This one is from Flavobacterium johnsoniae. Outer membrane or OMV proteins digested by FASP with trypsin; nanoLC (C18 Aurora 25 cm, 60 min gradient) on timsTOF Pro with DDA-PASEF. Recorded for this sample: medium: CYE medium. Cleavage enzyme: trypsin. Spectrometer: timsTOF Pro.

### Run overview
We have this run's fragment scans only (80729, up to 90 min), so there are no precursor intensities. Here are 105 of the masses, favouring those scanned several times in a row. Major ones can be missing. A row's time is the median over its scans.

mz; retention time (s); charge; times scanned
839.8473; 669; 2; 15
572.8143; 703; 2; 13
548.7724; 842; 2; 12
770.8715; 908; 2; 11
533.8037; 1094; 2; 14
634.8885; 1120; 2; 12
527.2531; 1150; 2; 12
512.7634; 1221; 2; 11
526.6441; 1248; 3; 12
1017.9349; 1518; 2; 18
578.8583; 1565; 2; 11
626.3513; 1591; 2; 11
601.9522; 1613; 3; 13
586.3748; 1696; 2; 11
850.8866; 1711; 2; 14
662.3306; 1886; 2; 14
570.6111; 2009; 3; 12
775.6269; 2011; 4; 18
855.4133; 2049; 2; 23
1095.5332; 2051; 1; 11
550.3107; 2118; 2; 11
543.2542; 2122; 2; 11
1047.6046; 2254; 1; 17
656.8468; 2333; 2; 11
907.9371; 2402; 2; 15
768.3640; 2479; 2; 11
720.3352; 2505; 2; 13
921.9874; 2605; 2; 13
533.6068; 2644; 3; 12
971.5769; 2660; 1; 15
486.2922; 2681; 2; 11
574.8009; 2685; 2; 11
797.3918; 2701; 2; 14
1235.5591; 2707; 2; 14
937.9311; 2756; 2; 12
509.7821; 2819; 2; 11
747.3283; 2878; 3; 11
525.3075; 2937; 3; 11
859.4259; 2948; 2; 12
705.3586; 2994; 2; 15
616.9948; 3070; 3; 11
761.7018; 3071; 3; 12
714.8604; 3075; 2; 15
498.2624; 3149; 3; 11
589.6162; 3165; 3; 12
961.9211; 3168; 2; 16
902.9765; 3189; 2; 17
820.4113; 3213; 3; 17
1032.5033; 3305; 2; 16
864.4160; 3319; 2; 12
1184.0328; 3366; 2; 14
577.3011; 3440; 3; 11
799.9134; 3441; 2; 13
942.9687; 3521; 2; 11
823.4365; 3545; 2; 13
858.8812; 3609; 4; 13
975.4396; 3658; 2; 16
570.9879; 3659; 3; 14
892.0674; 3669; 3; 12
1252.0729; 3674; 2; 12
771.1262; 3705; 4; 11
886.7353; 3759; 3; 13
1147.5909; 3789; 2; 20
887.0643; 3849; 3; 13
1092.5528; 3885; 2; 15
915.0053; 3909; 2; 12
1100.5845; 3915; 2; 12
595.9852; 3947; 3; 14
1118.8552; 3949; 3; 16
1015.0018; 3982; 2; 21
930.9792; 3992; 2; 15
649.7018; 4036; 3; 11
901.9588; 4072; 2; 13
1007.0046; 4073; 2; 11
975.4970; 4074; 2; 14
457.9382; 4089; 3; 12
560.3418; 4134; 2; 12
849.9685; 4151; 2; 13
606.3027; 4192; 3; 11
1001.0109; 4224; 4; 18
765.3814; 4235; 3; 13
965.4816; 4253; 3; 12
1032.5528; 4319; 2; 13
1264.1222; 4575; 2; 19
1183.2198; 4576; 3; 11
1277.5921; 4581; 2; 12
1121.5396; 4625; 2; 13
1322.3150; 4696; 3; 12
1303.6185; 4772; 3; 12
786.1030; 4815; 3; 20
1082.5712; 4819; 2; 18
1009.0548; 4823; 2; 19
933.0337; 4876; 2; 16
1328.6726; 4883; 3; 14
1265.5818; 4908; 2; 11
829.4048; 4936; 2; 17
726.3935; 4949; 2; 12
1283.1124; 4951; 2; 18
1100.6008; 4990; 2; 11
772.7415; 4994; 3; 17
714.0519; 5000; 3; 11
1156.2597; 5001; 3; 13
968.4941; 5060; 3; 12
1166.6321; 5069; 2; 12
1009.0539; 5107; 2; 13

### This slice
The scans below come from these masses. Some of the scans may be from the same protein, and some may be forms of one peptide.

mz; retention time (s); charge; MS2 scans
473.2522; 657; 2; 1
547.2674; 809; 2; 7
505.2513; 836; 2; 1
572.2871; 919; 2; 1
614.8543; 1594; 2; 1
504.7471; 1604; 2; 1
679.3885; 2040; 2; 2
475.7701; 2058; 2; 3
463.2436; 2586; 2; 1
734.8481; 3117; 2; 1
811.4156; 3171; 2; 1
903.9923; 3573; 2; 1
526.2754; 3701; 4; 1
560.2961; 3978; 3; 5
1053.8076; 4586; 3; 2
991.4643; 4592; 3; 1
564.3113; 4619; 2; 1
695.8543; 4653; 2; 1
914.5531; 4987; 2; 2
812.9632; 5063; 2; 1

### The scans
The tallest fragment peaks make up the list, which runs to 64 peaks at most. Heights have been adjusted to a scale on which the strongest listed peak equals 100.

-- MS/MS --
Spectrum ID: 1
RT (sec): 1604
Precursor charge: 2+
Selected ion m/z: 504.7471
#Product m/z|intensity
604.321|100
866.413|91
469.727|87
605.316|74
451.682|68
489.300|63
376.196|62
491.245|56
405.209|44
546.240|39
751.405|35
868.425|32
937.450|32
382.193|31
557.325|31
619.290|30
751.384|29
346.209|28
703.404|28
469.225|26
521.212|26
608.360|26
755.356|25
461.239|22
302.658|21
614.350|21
Putative peptide: AADFDWKR, secure
From: Glycosyltransferase involved in cell wall bisynthesis (SAMN05444388_105262, A0A1M5P7C7)
Peak annotations: y3+ = 489.30 | y4+ = 604.32 | y4++ = 302.66 | y5+ = 751.38 | y5++ = 376.20 | y6+ = 866.41 | y7+ = 937.45 | y7++ = 469.23

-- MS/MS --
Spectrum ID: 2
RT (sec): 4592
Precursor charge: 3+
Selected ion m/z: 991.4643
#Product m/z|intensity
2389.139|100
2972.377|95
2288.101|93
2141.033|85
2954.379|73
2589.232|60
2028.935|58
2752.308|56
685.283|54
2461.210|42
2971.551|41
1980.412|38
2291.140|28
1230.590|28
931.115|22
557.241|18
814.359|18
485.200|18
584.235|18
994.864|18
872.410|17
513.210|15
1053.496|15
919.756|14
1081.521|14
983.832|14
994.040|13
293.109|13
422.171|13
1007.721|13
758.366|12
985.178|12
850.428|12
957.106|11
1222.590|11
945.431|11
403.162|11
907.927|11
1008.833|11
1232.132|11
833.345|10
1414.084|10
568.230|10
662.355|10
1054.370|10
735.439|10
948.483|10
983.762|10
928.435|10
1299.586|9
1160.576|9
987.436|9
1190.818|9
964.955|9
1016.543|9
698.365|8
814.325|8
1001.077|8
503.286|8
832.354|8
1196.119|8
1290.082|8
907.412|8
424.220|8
Putative peptide: GYYEATFLTIADDPKEYENFDITEK, probable
From: KDO2-lipid IV(A) lauroyltransferase (SAMN05444388_11431, A0A1M5UKN0)
Peak annotations: y15++ = 907.41 | y18+ = 2141.03 | y19+ = 2288.10 | y20+ = 2389.14 | y22+ = 2589.23 | y23+ = 2752.31 | b5+ = 584.24 | b6+ = 685.28 | b7+ = 832.35 | b8+ = 945.43 | b16++ = 907.93 | b22-NH3++ = 1290.08 | parent+ = 2972.38

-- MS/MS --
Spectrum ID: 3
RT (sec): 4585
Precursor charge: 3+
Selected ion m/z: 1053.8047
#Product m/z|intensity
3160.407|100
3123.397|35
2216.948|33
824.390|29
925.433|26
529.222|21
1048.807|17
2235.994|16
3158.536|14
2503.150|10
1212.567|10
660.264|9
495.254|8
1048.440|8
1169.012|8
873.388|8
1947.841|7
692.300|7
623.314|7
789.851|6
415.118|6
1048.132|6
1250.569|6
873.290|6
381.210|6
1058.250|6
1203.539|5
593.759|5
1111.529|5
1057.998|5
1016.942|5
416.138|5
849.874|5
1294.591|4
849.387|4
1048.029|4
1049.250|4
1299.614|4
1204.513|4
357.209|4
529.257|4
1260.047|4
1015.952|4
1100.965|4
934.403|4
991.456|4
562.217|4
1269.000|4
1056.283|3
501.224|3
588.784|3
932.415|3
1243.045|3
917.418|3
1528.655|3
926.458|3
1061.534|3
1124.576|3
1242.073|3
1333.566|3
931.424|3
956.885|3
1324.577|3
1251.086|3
Putative peptide: DIDNAMPWDKIDPADYSTWTSNQNFSK, secure
From: Carboxyl-terminal processing protease (SAMN05444388_101511, A0A1M5GQG6)
Peak annotations: y3+ = 381.21 | y4+ = 495.25 | y5+ = 623.31 | y7+ = 824.39 | y8+ = 925.43 | y9+ = 1111.53 | y10+ = 1212.57 | y15++ = 873.39 | y21++ = 1250.57 | b5+ = 529.22 | b6+ = 660.26 | b10++ = 593.76 | b11+ = 1299.61 | b15++ = 849.39 | b17+ = 1947.84 | y21-NH3++ = 1242.07 | b18-H2O++ = 1015.95 | b19-H2O+ = 2216.95 | b22-H2O++ = 1260.05 | b23-NH3++ = 1324.58 | parent-NH3+++ = 1048.13

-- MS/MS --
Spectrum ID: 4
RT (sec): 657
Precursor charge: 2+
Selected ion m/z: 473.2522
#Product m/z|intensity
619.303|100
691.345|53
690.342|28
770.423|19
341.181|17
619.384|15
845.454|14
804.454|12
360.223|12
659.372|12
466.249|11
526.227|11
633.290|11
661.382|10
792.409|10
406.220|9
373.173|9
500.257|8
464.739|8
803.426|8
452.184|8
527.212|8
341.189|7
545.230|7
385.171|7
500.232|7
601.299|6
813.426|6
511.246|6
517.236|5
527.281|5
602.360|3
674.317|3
Putative peptide: AALAGDSNVK, probable
From: Uncharacterized protein (SAMN05444388_101249, A0A1M5G4F5)
Peak annotations: y3+ = 360.22 | y6+ = 619.30 | y7+ = 690.34 | y8+ = 803.43 | y6-H2O+ = 601.30 | parent-NH3++ = 464.74

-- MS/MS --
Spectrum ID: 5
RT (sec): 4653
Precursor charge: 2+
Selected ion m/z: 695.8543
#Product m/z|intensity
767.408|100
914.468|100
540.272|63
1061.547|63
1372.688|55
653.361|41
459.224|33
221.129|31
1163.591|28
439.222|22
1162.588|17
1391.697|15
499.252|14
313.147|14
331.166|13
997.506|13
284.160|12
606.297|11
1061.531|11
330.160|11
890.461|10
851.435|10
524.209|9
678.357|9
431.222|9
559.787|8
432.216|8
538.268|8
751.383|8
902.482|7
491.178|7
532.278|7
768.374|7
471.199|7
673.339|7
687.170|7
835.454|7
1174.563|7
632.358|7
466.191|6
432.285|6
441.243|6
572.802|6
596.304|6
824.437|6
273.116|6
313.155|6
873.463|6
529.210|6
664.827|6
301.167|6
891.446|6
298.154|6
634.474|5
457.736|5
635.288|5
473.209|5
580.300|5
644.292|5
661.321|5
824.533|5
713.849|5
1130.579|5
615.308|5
Putative peptide: DLTFFNLTYTR, secure
From: Carboxyl-terminal processing protease (SAMN05444388_101511, A0A1M5GQG6)
Peak annotations: y3+ = 439.22 | y4+ = 540.27 | y5+ = 653.36 | y6+ = 767.41 | y7+ = 914.47 | y7++ = 457.74 | y8+ = 1061.55 | y9+ = 1162.59 | b3+ = 330.16 | b7+ = 851.44 | y9-H2O++ = 572.80 | b4-H2O+ = 459.22 | b5-H2O+ = 606.30

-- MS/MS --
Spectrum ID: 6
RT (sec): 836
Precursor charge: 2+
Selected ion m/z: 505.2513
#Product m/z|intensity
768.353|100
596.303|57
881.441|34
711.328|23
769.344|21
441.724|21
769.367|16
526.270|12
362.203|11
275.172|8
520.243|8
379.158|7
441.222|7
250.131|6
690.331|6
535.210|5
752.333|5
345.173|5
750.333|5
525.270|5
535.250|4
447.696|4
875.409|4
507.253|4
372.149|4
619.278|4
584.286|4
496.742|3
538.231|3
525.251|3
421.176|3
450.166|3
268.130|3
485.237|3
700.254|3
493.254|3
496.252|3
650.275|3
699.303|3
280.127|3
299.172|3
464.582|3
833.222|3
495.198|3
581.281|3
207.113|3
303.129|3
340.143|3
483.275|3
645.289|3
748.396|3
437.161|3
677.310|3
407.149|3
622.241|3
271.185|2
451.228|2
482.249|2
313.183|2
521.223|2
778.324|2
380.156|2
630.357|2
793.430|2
Putative peptide: GAIGDAYSQK, secure
From: Tetratricopeptide TPR_2 repeat protein (Fjoh_0213, A5FNH4)
Peak annotations: y2+ = 275.17 | y3+ = 362.20 | y4+ = 525.27 | y5+ = 596.30 | y6+ = 711.33 | y7+ = 768.35 | y8+ = 881.44 | y8++ = 441.22 | b4+ = 299.17 | b6+ = 485.24 | y3-NH3+ = 345.17 | y4-H2O+ = 507.25 | y7-H2O+ = 750.33 | parent-H2O++ = 496.25 | parent-NH3++ = 496.74

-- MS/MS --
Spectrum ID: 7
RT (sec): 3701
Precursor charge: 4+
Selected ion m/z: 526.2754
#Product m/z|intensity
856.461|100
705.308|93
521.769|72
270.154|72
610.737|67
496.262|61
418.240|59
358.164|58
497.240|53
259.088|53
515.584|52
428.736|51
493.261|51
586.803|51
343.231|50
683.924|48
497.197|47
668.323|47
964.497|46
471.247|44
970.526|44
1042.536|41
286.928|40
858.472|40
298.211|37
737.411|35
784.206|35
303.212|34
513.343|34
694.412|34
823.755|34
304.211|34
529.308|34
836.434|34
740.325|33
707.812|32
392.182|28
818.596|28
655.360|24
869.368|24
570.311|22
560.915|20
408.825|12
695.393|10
Putative peptide: VVVIEEVYEGEYFKDKR, probable
From: Phosphatidylserine decarboxylase (SAMN05444388_105344, A0A1M7BAI2)
Peak annotations: y2+ = 303.21 | y3+ = 418.24 | y6+ = 856.46 | y6++ = 428.74 | y7++ = 493.26 | y8+ = 1042.54 | y8++ = 521.77 | b3+ = 298.21 | b16++ = 964.50 | y4-NH3+ = 529.31 | int EVY = 392.18 | int VIEE = 471.25

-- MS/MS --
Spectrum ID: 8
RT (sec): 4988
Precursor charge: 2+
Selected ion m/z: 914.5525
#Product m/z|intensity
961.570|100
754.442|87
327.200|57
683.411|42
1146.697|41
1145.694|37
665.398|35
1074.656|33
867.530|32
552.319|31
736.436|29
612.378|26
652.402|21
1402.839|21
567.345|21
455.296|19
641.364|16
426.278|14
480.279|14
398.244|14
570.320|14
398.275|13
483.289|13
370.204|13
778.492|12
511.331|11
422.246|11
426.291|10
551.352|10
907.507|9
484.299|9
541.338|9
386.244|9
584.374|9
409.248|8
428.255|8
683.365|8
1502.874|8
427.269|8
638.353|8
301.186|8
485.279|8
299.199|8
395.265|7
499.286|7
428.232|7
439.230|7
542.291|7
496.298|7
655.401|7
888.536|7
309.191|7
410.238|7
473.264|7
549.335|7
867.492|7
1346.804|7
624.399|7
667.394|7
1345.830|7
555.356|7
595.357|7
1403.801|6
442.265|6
Putative peptide: AAAIVGSLALPLLSAAVYK, secure
From: PrgI family protein (SAMN05444388_11241, A0A1M5TU18)
Peak annotations: y3+ = 409.25 | y4+ = 480.28 | y6+ = 638.35 | y9+ = 961.57 | y10+ = 1074.66 | y11+ = 1145.69 | y13+ = 1345.83 | y14+ = 1402.84 | b4+ = 327.20 | b5+ = 426.28 | b6+ = 483.29 | b7+ = 570.32 | b8+ = 683.41 | b9+ = 754.44 | b10+ = 867.53 | b4-H2O+ = 309.19 | b7-H2O+ = 552.32 | b8-H2O+ = 665.40 | b9-H2O+ = 736.44 | a5+ = 398.28 | a6+ = 455.30 | int LALP = 395.27 | y11+ isotope = 1146.70

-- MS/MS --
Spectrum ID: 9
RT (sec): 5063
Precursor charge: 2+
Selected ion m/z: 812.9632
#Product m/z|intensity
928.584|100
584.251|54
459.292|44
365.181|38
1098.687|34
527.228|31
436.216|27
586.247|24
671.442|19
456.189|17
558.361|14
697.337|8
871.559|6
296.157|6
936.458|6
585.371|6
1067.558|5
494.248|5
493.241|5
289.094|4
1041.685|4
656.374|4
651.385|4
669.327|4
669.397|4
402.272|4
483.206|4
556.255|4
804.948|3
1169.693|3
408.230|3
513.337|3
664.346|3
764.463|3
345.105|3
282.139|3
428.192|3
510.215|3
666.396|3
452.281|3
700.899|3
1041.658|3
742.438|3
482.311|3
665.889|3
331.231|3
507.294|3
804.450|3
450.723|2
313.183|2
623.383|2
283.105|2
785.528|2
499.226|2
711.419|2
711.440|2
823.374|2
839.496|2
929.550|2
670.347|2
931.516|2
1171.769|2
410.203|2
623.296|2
Putative peptide: (pyro)-QLAC(cam)AGIGSLLVGAALK, secure
From: PrgI family protein (SAMN05444388_11241, A0A1M5TU18)
Peak annotations: y3+ = 331.23 | y4+ = 402.27 | y5+ = 459.29 | y6+ = 558.36 | y7+ = 671.44 | y9+ = 871.56 | y10+ = 928.58 | y11+ = 1041.66 | y12+ = 1098.69 | y13++ = 585.37 | y15++ = 700.90 | b3+ = 296.16 | b4+ = 456.19 | b5+ = 527.23 | b6+ = 584.25 | b7+ = 697.34 | b11+ = 1067.56 | y14-H2O++ = 656.37 | b9-H2O+ = 823.37 | b10-H2O+ = 936.46 | a4+ = 428.19 | a6+ = 556.26 | parent-NH3++ = 804.45 | int C(cam)AG = 289.09 | parent-NH3++ isotope = 804.95

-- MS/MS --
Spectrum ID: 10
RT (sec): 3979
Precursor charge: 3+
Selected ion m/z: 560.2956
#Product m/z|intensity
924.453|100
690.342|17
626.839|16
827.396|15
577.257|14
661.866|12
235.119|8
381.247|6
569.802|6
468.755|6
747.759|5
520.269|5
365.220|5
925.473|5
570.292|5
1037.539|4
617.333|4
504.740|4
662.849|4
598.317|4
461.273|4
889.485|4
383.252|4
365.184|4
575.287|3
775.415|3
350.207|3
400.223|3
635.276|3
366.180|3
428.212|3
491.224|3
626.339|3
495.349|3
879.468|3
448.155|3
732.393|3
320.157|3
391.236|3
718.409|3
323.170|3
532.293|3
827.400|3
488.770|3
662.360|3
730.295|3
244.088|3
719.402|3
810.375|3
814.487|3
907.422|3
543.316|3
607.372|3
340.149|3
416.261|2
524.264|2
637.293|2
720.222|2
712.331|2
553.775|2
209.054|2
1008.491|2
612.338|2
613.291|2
Putative peptide: ENLALTLPHLSDAER, secure
From: KDO2-lipid IV(A) lauroyltransferase (SAMN05444388_11431, A0A1M5UKN0)
Peak annotations: y5+ = 577.26 | y6+ = 690.34 | y7+ = 827.40 | y8+ = 924.45 | y9+ = 1037.54 | y10++ = 569.80 | y11++ = 626.34 | y12++ = 661.87 | y13++ = 718.41 | y14++ = 775.42 | b4+ = 428.21 | y7-NH3+ = 810.38 | y8-NH3+ = 907.42 | y11-H2O++ = 617.33 | b3-NH3+ = 340.15 | b5-NH3+ = 524.26 | int PH = 235.12

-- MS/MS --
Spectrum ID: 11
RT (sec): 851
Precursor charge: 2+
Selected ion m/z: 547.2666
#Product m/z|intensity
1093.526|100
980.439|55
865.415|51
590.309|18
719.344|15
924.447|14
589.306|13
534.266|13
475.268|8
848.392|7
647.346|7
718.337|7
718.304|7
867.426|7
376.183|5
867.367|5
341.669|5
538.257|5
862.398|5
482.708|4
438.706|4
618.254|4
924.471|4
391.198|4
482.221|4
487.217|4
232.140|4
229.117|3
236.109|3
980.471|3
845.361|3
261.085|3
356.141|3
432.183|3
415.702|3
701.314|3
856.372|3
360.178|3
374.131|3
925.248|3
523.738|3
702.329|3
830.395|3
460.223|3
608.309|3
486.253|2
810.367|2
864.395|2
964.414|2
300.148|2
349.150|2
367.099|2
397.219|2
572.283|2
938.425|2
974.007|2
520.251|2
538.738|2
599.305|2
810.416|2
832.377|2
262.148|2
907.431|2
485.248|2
Putative peptide: IDFENKDGR, secure
From: Carboxyl-terminal processing protease (SAMN05444388_101511, A0A1M5GQG6)
Peak annotations: y2+ = 232.14 | y4+ = 475.27 | y5+ = 589.31 | y6+ = 718.34 | y7+ = 865.42 | y8+ = 980.44 | b2+ = 229.12 | b3+ = 376.18 | b7+ = 862.40 | y5-NH3+ = 572.28 | y6-NH3+ = 701.31 | y7-NH3+ = 848.39 | y8-NH3++ = 482.22 | b4-H2O+ = 487.22 | b7-NH3+ = 845.36 | parent-H2O++ = 538.26 | parent+ = 1093.53

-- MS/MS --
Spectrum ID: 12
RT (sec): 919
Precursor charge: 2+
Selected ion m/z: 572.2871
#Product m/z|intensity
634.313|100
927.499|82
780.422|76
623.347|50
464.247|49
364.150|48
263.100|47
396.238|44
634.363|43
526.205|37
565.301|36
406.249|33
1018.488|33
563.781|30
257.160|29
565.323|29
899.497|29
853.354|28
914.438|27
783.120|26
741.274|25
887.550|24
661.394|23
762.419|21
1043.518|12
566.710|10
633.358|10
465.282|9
Putative peptide: TDFFDDKKK, secure
From: AAA ATPase, central domain protein (Fjoh_3059, A5FFF0)
Peak annotations: y5+ = 633.36 | y6+ = 780.42 | y7+ = 927.50 | y7++ = 464.25 | b3+ = 364.15 | b6+ = 741.27 | y6-H2O+ = 762.42 | parent-NH3++ = 563.78

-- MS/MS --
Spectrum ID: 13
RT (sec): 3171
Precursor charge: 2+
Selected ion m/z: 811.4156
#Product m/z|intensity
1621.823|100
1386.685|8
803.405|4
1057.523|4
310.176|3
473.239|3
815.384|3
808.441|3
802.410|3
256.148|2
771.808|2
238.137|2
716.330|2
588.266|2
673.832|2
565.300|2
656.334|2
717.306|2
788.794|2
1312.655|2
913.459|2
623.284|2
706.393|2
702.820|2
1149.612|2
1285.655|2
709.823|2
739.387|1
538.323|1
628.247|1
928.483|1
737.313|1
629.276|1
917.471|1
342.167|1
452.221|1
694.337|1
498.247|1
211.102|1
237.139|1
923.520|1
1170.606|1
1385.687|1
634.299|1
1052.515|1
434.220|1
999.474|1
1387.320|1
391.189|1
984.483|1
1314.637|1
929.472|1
Putative peptide: HVTNIELVQDYYK, secure
From: KDO2-lipid IV(A) lauroyltransferase (SAMN05444388_11431, A0A1M5UKN0)
Peak annotations: y2+ = 310.18 | y3+ = 473.24 | y4+ = 588.27 | y5+ = 716.33 | y6+ = 815.38 | y7+ = 928.48 | y8+ = 1057.52 | y9+ = 1170.61 | y11+ = 1385.69 | b2+ = 237.14 | b4+ = 452.22 | b5+ = 565.30 | b10+ = 1149.61 | b11+ = 1312.66 | b4-H2O+ = 434.22 | parent-H2O++ = 802.41 | parent+ = 1621.82

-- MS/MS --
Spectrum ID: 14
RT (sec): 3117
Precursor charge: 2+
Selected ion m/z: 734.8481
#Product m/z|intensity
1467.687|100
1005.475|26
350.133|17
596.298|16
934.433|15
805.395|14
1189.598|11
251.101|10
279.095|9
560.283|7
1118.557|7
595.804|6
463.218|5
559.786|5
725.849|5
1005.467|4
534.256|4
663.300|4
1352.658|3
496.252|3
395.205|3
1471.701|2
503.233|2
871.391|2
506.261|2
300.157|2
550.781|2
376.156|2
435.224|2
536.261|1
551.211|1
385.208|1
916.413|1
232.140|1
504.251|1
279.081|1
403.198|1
Putative peptide: unidentified

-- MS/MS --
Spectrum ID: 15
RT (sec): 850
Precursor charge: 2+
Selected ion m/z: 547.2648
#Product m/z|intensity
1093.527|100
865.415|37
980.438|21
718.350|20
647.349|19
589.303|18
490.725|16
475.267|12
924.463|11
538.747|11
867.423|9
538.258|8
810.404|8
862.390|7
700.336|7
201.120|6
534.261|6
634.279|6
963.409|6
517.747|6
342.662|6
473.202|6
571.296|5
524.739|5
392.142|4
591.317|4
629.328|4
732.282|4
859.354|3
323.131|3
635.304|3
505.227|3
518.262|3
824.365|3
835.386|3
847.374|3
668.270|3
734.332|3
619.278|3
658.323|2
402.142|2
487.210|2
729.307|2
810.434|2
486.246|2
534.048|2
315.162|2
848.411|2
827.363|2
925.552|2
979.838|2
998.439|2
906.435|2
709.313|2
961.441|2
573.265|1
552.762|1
The same precursor as scan 11 and at about the same time. The peaks in common include scan 11's b7+, y4+, y5+, y6+, y7+ and y8+.
Putative peptide: IDFENKDGR, secure
From: Carboxyl-terminal processing protease (SAMN05444388_101511, A0A1M5GQG6)
Peak annotations: y4+ = 475.27 | y5+ = 589.30 | y6+ = 718.35 | y7+ = 865.42 | y8+ = 980.44 | y8++ = 490.73 | b4+ = 505.23 | b5+ = 619.28 | b7+ = 862.39 | y5-H2O+ = 571.30 | y6-H2O+ = 700.34 | y8-NH3+ = 963.41 | b4-H2O+ = 487.21 | a2+ = 201.12 | parent-H2O++ = 538.26 | parent-NH3++ = 538.75 | parent+ = 1093.53 | int DFE = 392.14

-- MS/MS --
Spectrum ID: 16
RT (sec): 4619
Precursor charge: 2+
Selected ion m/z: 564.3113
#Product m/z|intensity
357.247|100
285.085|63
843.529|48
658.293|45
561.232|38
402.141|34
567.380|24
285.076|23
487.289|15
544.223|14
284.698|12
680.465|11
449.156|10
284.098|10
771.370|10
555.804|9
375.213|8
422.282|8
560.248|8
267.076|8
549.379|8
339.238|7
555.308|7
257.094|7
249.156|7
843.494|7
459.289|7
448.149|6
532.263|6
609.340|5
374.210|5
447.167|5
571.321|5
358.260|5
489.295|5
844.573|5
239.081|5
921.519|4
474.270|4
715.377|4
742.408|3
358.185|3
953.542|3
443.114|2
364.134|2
Putative peptide: (ac)-MENQILIPK, uncertain
From: TIGR02453 family protein (Fjoh_0867, A5FLM2), if the peptide is right
Peak annotations: y3+ = 357.25 | b5+ = 658.29 | b6+ = 771.37 | y3-H2O+ = 339.24 | parent-H2O++ = 555.31 | parent-NH3++ = 555.80

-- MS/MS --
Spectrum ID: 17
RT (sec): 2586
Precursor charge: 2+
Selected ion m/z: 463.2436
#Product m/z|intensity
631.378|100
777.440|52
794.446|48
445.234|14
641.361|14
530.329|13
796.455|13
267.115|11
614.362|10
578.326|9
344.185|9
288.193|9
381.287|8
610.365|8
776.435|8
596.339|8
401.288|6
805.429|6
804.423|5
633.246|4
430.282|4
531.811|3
Putative peptide: MYTEILR, secure
From: AAA ATPase, central domain protein (Fjoh_3059, A5FFF0)
Peak annotations: y3+ = 401.29 | y4+ = 530.33 | y5+ = 631.38 | y6+ = 794.45 | y5-NH3+ = 614.36 | y6-H2O+ = 776.44 | a2+ = 267.12

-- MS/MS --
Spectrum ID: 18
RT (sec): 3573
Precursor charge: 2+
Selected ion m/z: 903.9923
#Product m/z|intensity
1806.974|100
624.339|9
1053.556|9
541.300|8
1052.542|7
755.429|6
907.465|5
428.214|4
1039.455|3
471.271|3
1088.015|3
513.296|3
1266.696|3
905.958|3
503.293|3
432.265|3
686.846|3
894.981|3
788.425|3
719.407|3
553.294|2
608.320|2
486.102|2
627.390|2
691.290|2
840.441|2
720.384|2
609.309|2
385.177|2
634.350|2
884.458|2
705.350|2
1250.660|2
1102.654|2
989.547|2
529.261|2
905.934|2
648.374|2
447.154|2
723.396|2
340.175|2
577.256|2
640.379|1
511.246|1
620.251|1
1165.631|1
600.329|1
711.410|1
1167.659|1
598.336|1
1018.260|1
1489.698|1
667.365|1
Compared with scan 10, this peptide measures about 128.11 Da heavier. Recurring here: that scan's b4+. Shifted by that mass: that scan's y5+ to 705.35 (y6+ here), y8+ to 1052.54 (y9+ here), y9+ to 1165.63 (y10+ here).
Putative peptide: ENLALTLPHLSDAERK, secure
From: KDO2-lipid IV(A) lauroyltransferase (SAMN05444388_11431, A0A1M5UKN0)
Peak annotations: y3+ = 432.27 | y4+ = 503.29 | y6+ = 705.35 | y9+ = 1052.54 | y10+ = 1165.63 | y11+ = 1266.70 | b4+ = 428.21 | b5+ = 541.30 | b7+ = 755.43 | b9+ = 989.55 | b6-H2O+ = 624.34 | parent-H2O++ = 894.98 | parent+ = 1806.97

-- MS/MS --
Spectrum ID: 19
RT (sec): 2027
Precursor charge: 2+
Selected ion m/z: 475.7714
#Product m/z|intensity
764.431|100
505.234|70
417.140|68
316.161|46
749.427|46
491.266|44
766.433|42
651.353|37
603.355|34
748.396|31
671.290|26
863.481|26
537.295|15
Putative peptide: SVINQYVK, secure
From: B12 binding domain-containing protein (SAMN05444388_10338, A0A1M7E117)
Peak annotations: y4+ = 537.30 | y5+ = 651.35 | y6+ = 764.43 | y7+ = 863.48

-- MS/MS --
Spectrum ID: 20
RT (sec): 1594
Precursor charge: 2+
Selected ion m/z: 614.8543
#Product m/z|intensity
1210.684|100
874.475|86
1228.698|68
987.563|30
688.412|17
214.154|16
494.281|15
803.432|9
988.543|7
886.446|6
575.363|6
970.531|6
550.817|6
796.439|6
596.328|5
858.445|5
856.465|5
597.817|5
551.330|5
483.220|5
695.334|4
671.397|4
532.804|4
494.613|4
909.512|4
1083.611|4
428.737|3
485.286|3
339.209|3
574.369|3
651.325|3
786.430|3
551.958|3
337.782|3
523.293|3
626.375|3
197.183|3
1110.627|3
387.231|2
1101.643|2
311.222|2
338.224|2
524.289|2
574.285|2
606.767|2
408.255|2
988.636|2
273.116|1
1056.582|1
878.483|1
Putative peptide: QLIADNGLTKR, secure
From: Glycosyltransferase involved in cell wall bisynthesis (SAMN05444388_105262, A0A1M5P7C7)
Peak annotations: y5+ = 574.37 | y6+ = 688.41 | y7+ = 803.43 | y8+ = 874.48 | y9+ = 987.56 | y9++ = 494.28 | y10++ = 550.82 | y3-NH3+ = 387.23 | y6-NH3+ = 671.40 | y8-H2O+ = 856.47 | y8-H2O++ = 428.74 | y9-NH3+ = 970.53 | y9-H2O++ = 485.29 | y10-NH3+ = 1083.61 | b4-H2O+ = 408.26 | b5-H2O+ = 523.29 | b7-NH3+ = 695.33 | a2+ = 214.15 | parent+ = 1228.70

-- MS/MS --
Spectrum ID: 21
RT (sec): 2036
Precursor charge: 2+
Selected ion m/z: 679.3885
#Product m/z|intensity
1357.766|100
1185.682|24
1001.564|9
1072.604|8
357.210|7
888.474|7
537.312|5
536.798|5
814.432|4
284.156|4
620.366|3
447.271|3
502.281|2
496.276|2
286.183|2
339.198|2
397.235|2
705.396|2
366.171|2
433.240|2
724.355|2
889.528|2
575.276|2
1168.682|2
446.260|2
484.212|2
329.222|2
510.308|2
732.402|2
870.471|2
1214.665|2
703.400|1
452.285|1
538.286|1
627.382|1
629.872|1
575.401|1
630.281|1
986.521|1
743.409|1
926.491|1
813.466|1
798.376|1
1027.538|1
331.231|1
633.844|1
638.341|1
Putative peptide: TALALGQKEDALK, secure
From: Tetratricopeptide TPR_2 repeat protein (Fjoh_0213, A5FNH4)
Peak annotations: y3+ = 331.23 | y4+ = 446.26 | y6+ = 703.40 | y8+ = 888.47 | y9+ = 1001.56 | y10+ = 1072.60 | y10++ = 536.80 | y11+ = 1185.68 | b4+ = 357.21 | b10+ = 1027.54 | y7-NH3+ = 814.43 | y8-H2O+ = 870.47 | b4-H2O+ = 339.20 | b5-H2O+ = 452.29 | b7-NH3+ = 638.34 | parent+ = 1357.77

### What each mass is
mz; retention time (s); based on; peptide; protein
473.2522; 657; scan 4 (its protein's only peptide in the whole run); AALAGDSNVK; Uncharacterized protein (A0A1M5G4F5) (rests on one peptide)
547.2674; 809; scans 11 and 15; IDFENKDGR; Carboxyl-terminal processing protease (A0A1M5GQG6)
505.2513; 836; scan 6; GAIGDAYSQK; Tetratricopeptide TPR_2 repeat protein (A5FNH4)
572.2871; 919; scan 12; TDFFDDKKK; AAA ATPase, central domain protein (A5FFF0)
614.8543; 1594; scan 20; QLIADNGLTKR; Glycosyltransferase involved in cell wall bisynthesis (A0A1M5P7C7)
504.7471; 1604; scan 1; AADFDWKR; Glycosyltransferase involved in cell wall bisynthesis (A0A1M5P7C7)
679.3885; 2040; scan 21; TALALGQKEDALK; Tetratricopeptide TPR_2 repeat protein (A5FNH4)
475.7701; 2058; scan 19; SVINQYVK; B12 binding domain-containing protein (A0A1M7E117)
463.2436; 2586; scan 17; MYTEILR; AAA ATPase, central domain protein (A5FFF0)
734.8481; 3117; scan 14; unassigned; -
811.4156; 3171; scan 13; HVTNIELVQDYYK; KDO2-lipid IV(A) lauroyltransferase (A0A1M5UKN0)
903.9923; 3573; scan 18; ENLALTLPHLSDAERK; KDO2-lipid IV(A) lauroyltransferase (A0A1M5UKN0)
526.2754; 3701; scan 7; VVVIEEVYEGEYFKDKR; Phosphatidylserine decarboxylase (A0A1M7BAI2)
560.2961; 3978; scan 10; ENLALTLPHLSDAER; KDO2-lipid IV(A) lauroyltransferase (A0A1M5UKN0)
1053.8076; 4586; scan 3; DIDNAMPWDKIDPADYSTWTSNQNFSK; Carboxyl-terminal processing protease (A0A1M5GQG6)
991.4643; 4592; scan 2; GYYEATFLTIADDPKEYENFDITEK; KDO2-lipid IV(A) lauroyltransferase (A0A1M5UKN0)
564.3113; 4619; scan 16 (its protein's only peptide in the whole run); (ac)-MENQILIPK (uncertain); TIGR02453 family protein (A5FLM2), if the peptide is right (rests on one peptide)
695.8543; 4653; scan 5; DLTFFNLTYTR; Carboxyl-terminal processing protease (A0A1M5GQG6)
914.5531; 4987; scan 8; AAAIVGSLALPLLSAAVYK; PrgI family protein (A0A1M5TU18)
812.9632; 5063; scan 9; (pyro)-QLAC(cam)AGIGSLLVGAALK; PrgI family protein (A0A1M5TU18)

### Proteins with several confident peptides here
- Scans 1 and 20: 2 peptides of Glycosyltransferase involved in cell wall bisynthesis (SAMN05444388_105262, A0A1M5P7C7). These scans cover residues 227-237 and 335-342 of its 356 residues.
- Scans 2, 10, 13 and 18: 4 peptides of KDO2-lipid IV(A) lauroyltransferase (SAMN05444388_11431, A0A1M5UKN0). These scans cover residues 48-63, 96-108 and 238-262 of its 290 residues.
- Scans 3, 5, 11 and 15: 3 peptides of Carboxyl-terminal processing protease (SAMN05444388_101511, A0A1M5GQG6). These scans cover residues 110-120, 387-395 and 569-595 of its 727 residues.
- Scans 6 and 21: 2 peptides of Tetratricopeptide TPR_2 repeat protein (Fjoh_0213, A5FNH4). These scans cover residues 179-188 and 221-233 of its 259 residues.
- Scans 8 and 9: 2 peptides of PrgI family protein (SAMN05444388_11241, A0A1M5TU18). These scans cover residues 28-44 and 51-69 of its 74 residues.
- Scans 12 and 17: 2 peptides of AAA ATPase, central domain protein (Fjoh_3059, A5FFF0). These scans cover residues 1-7 and 266-274 of its 363 residues.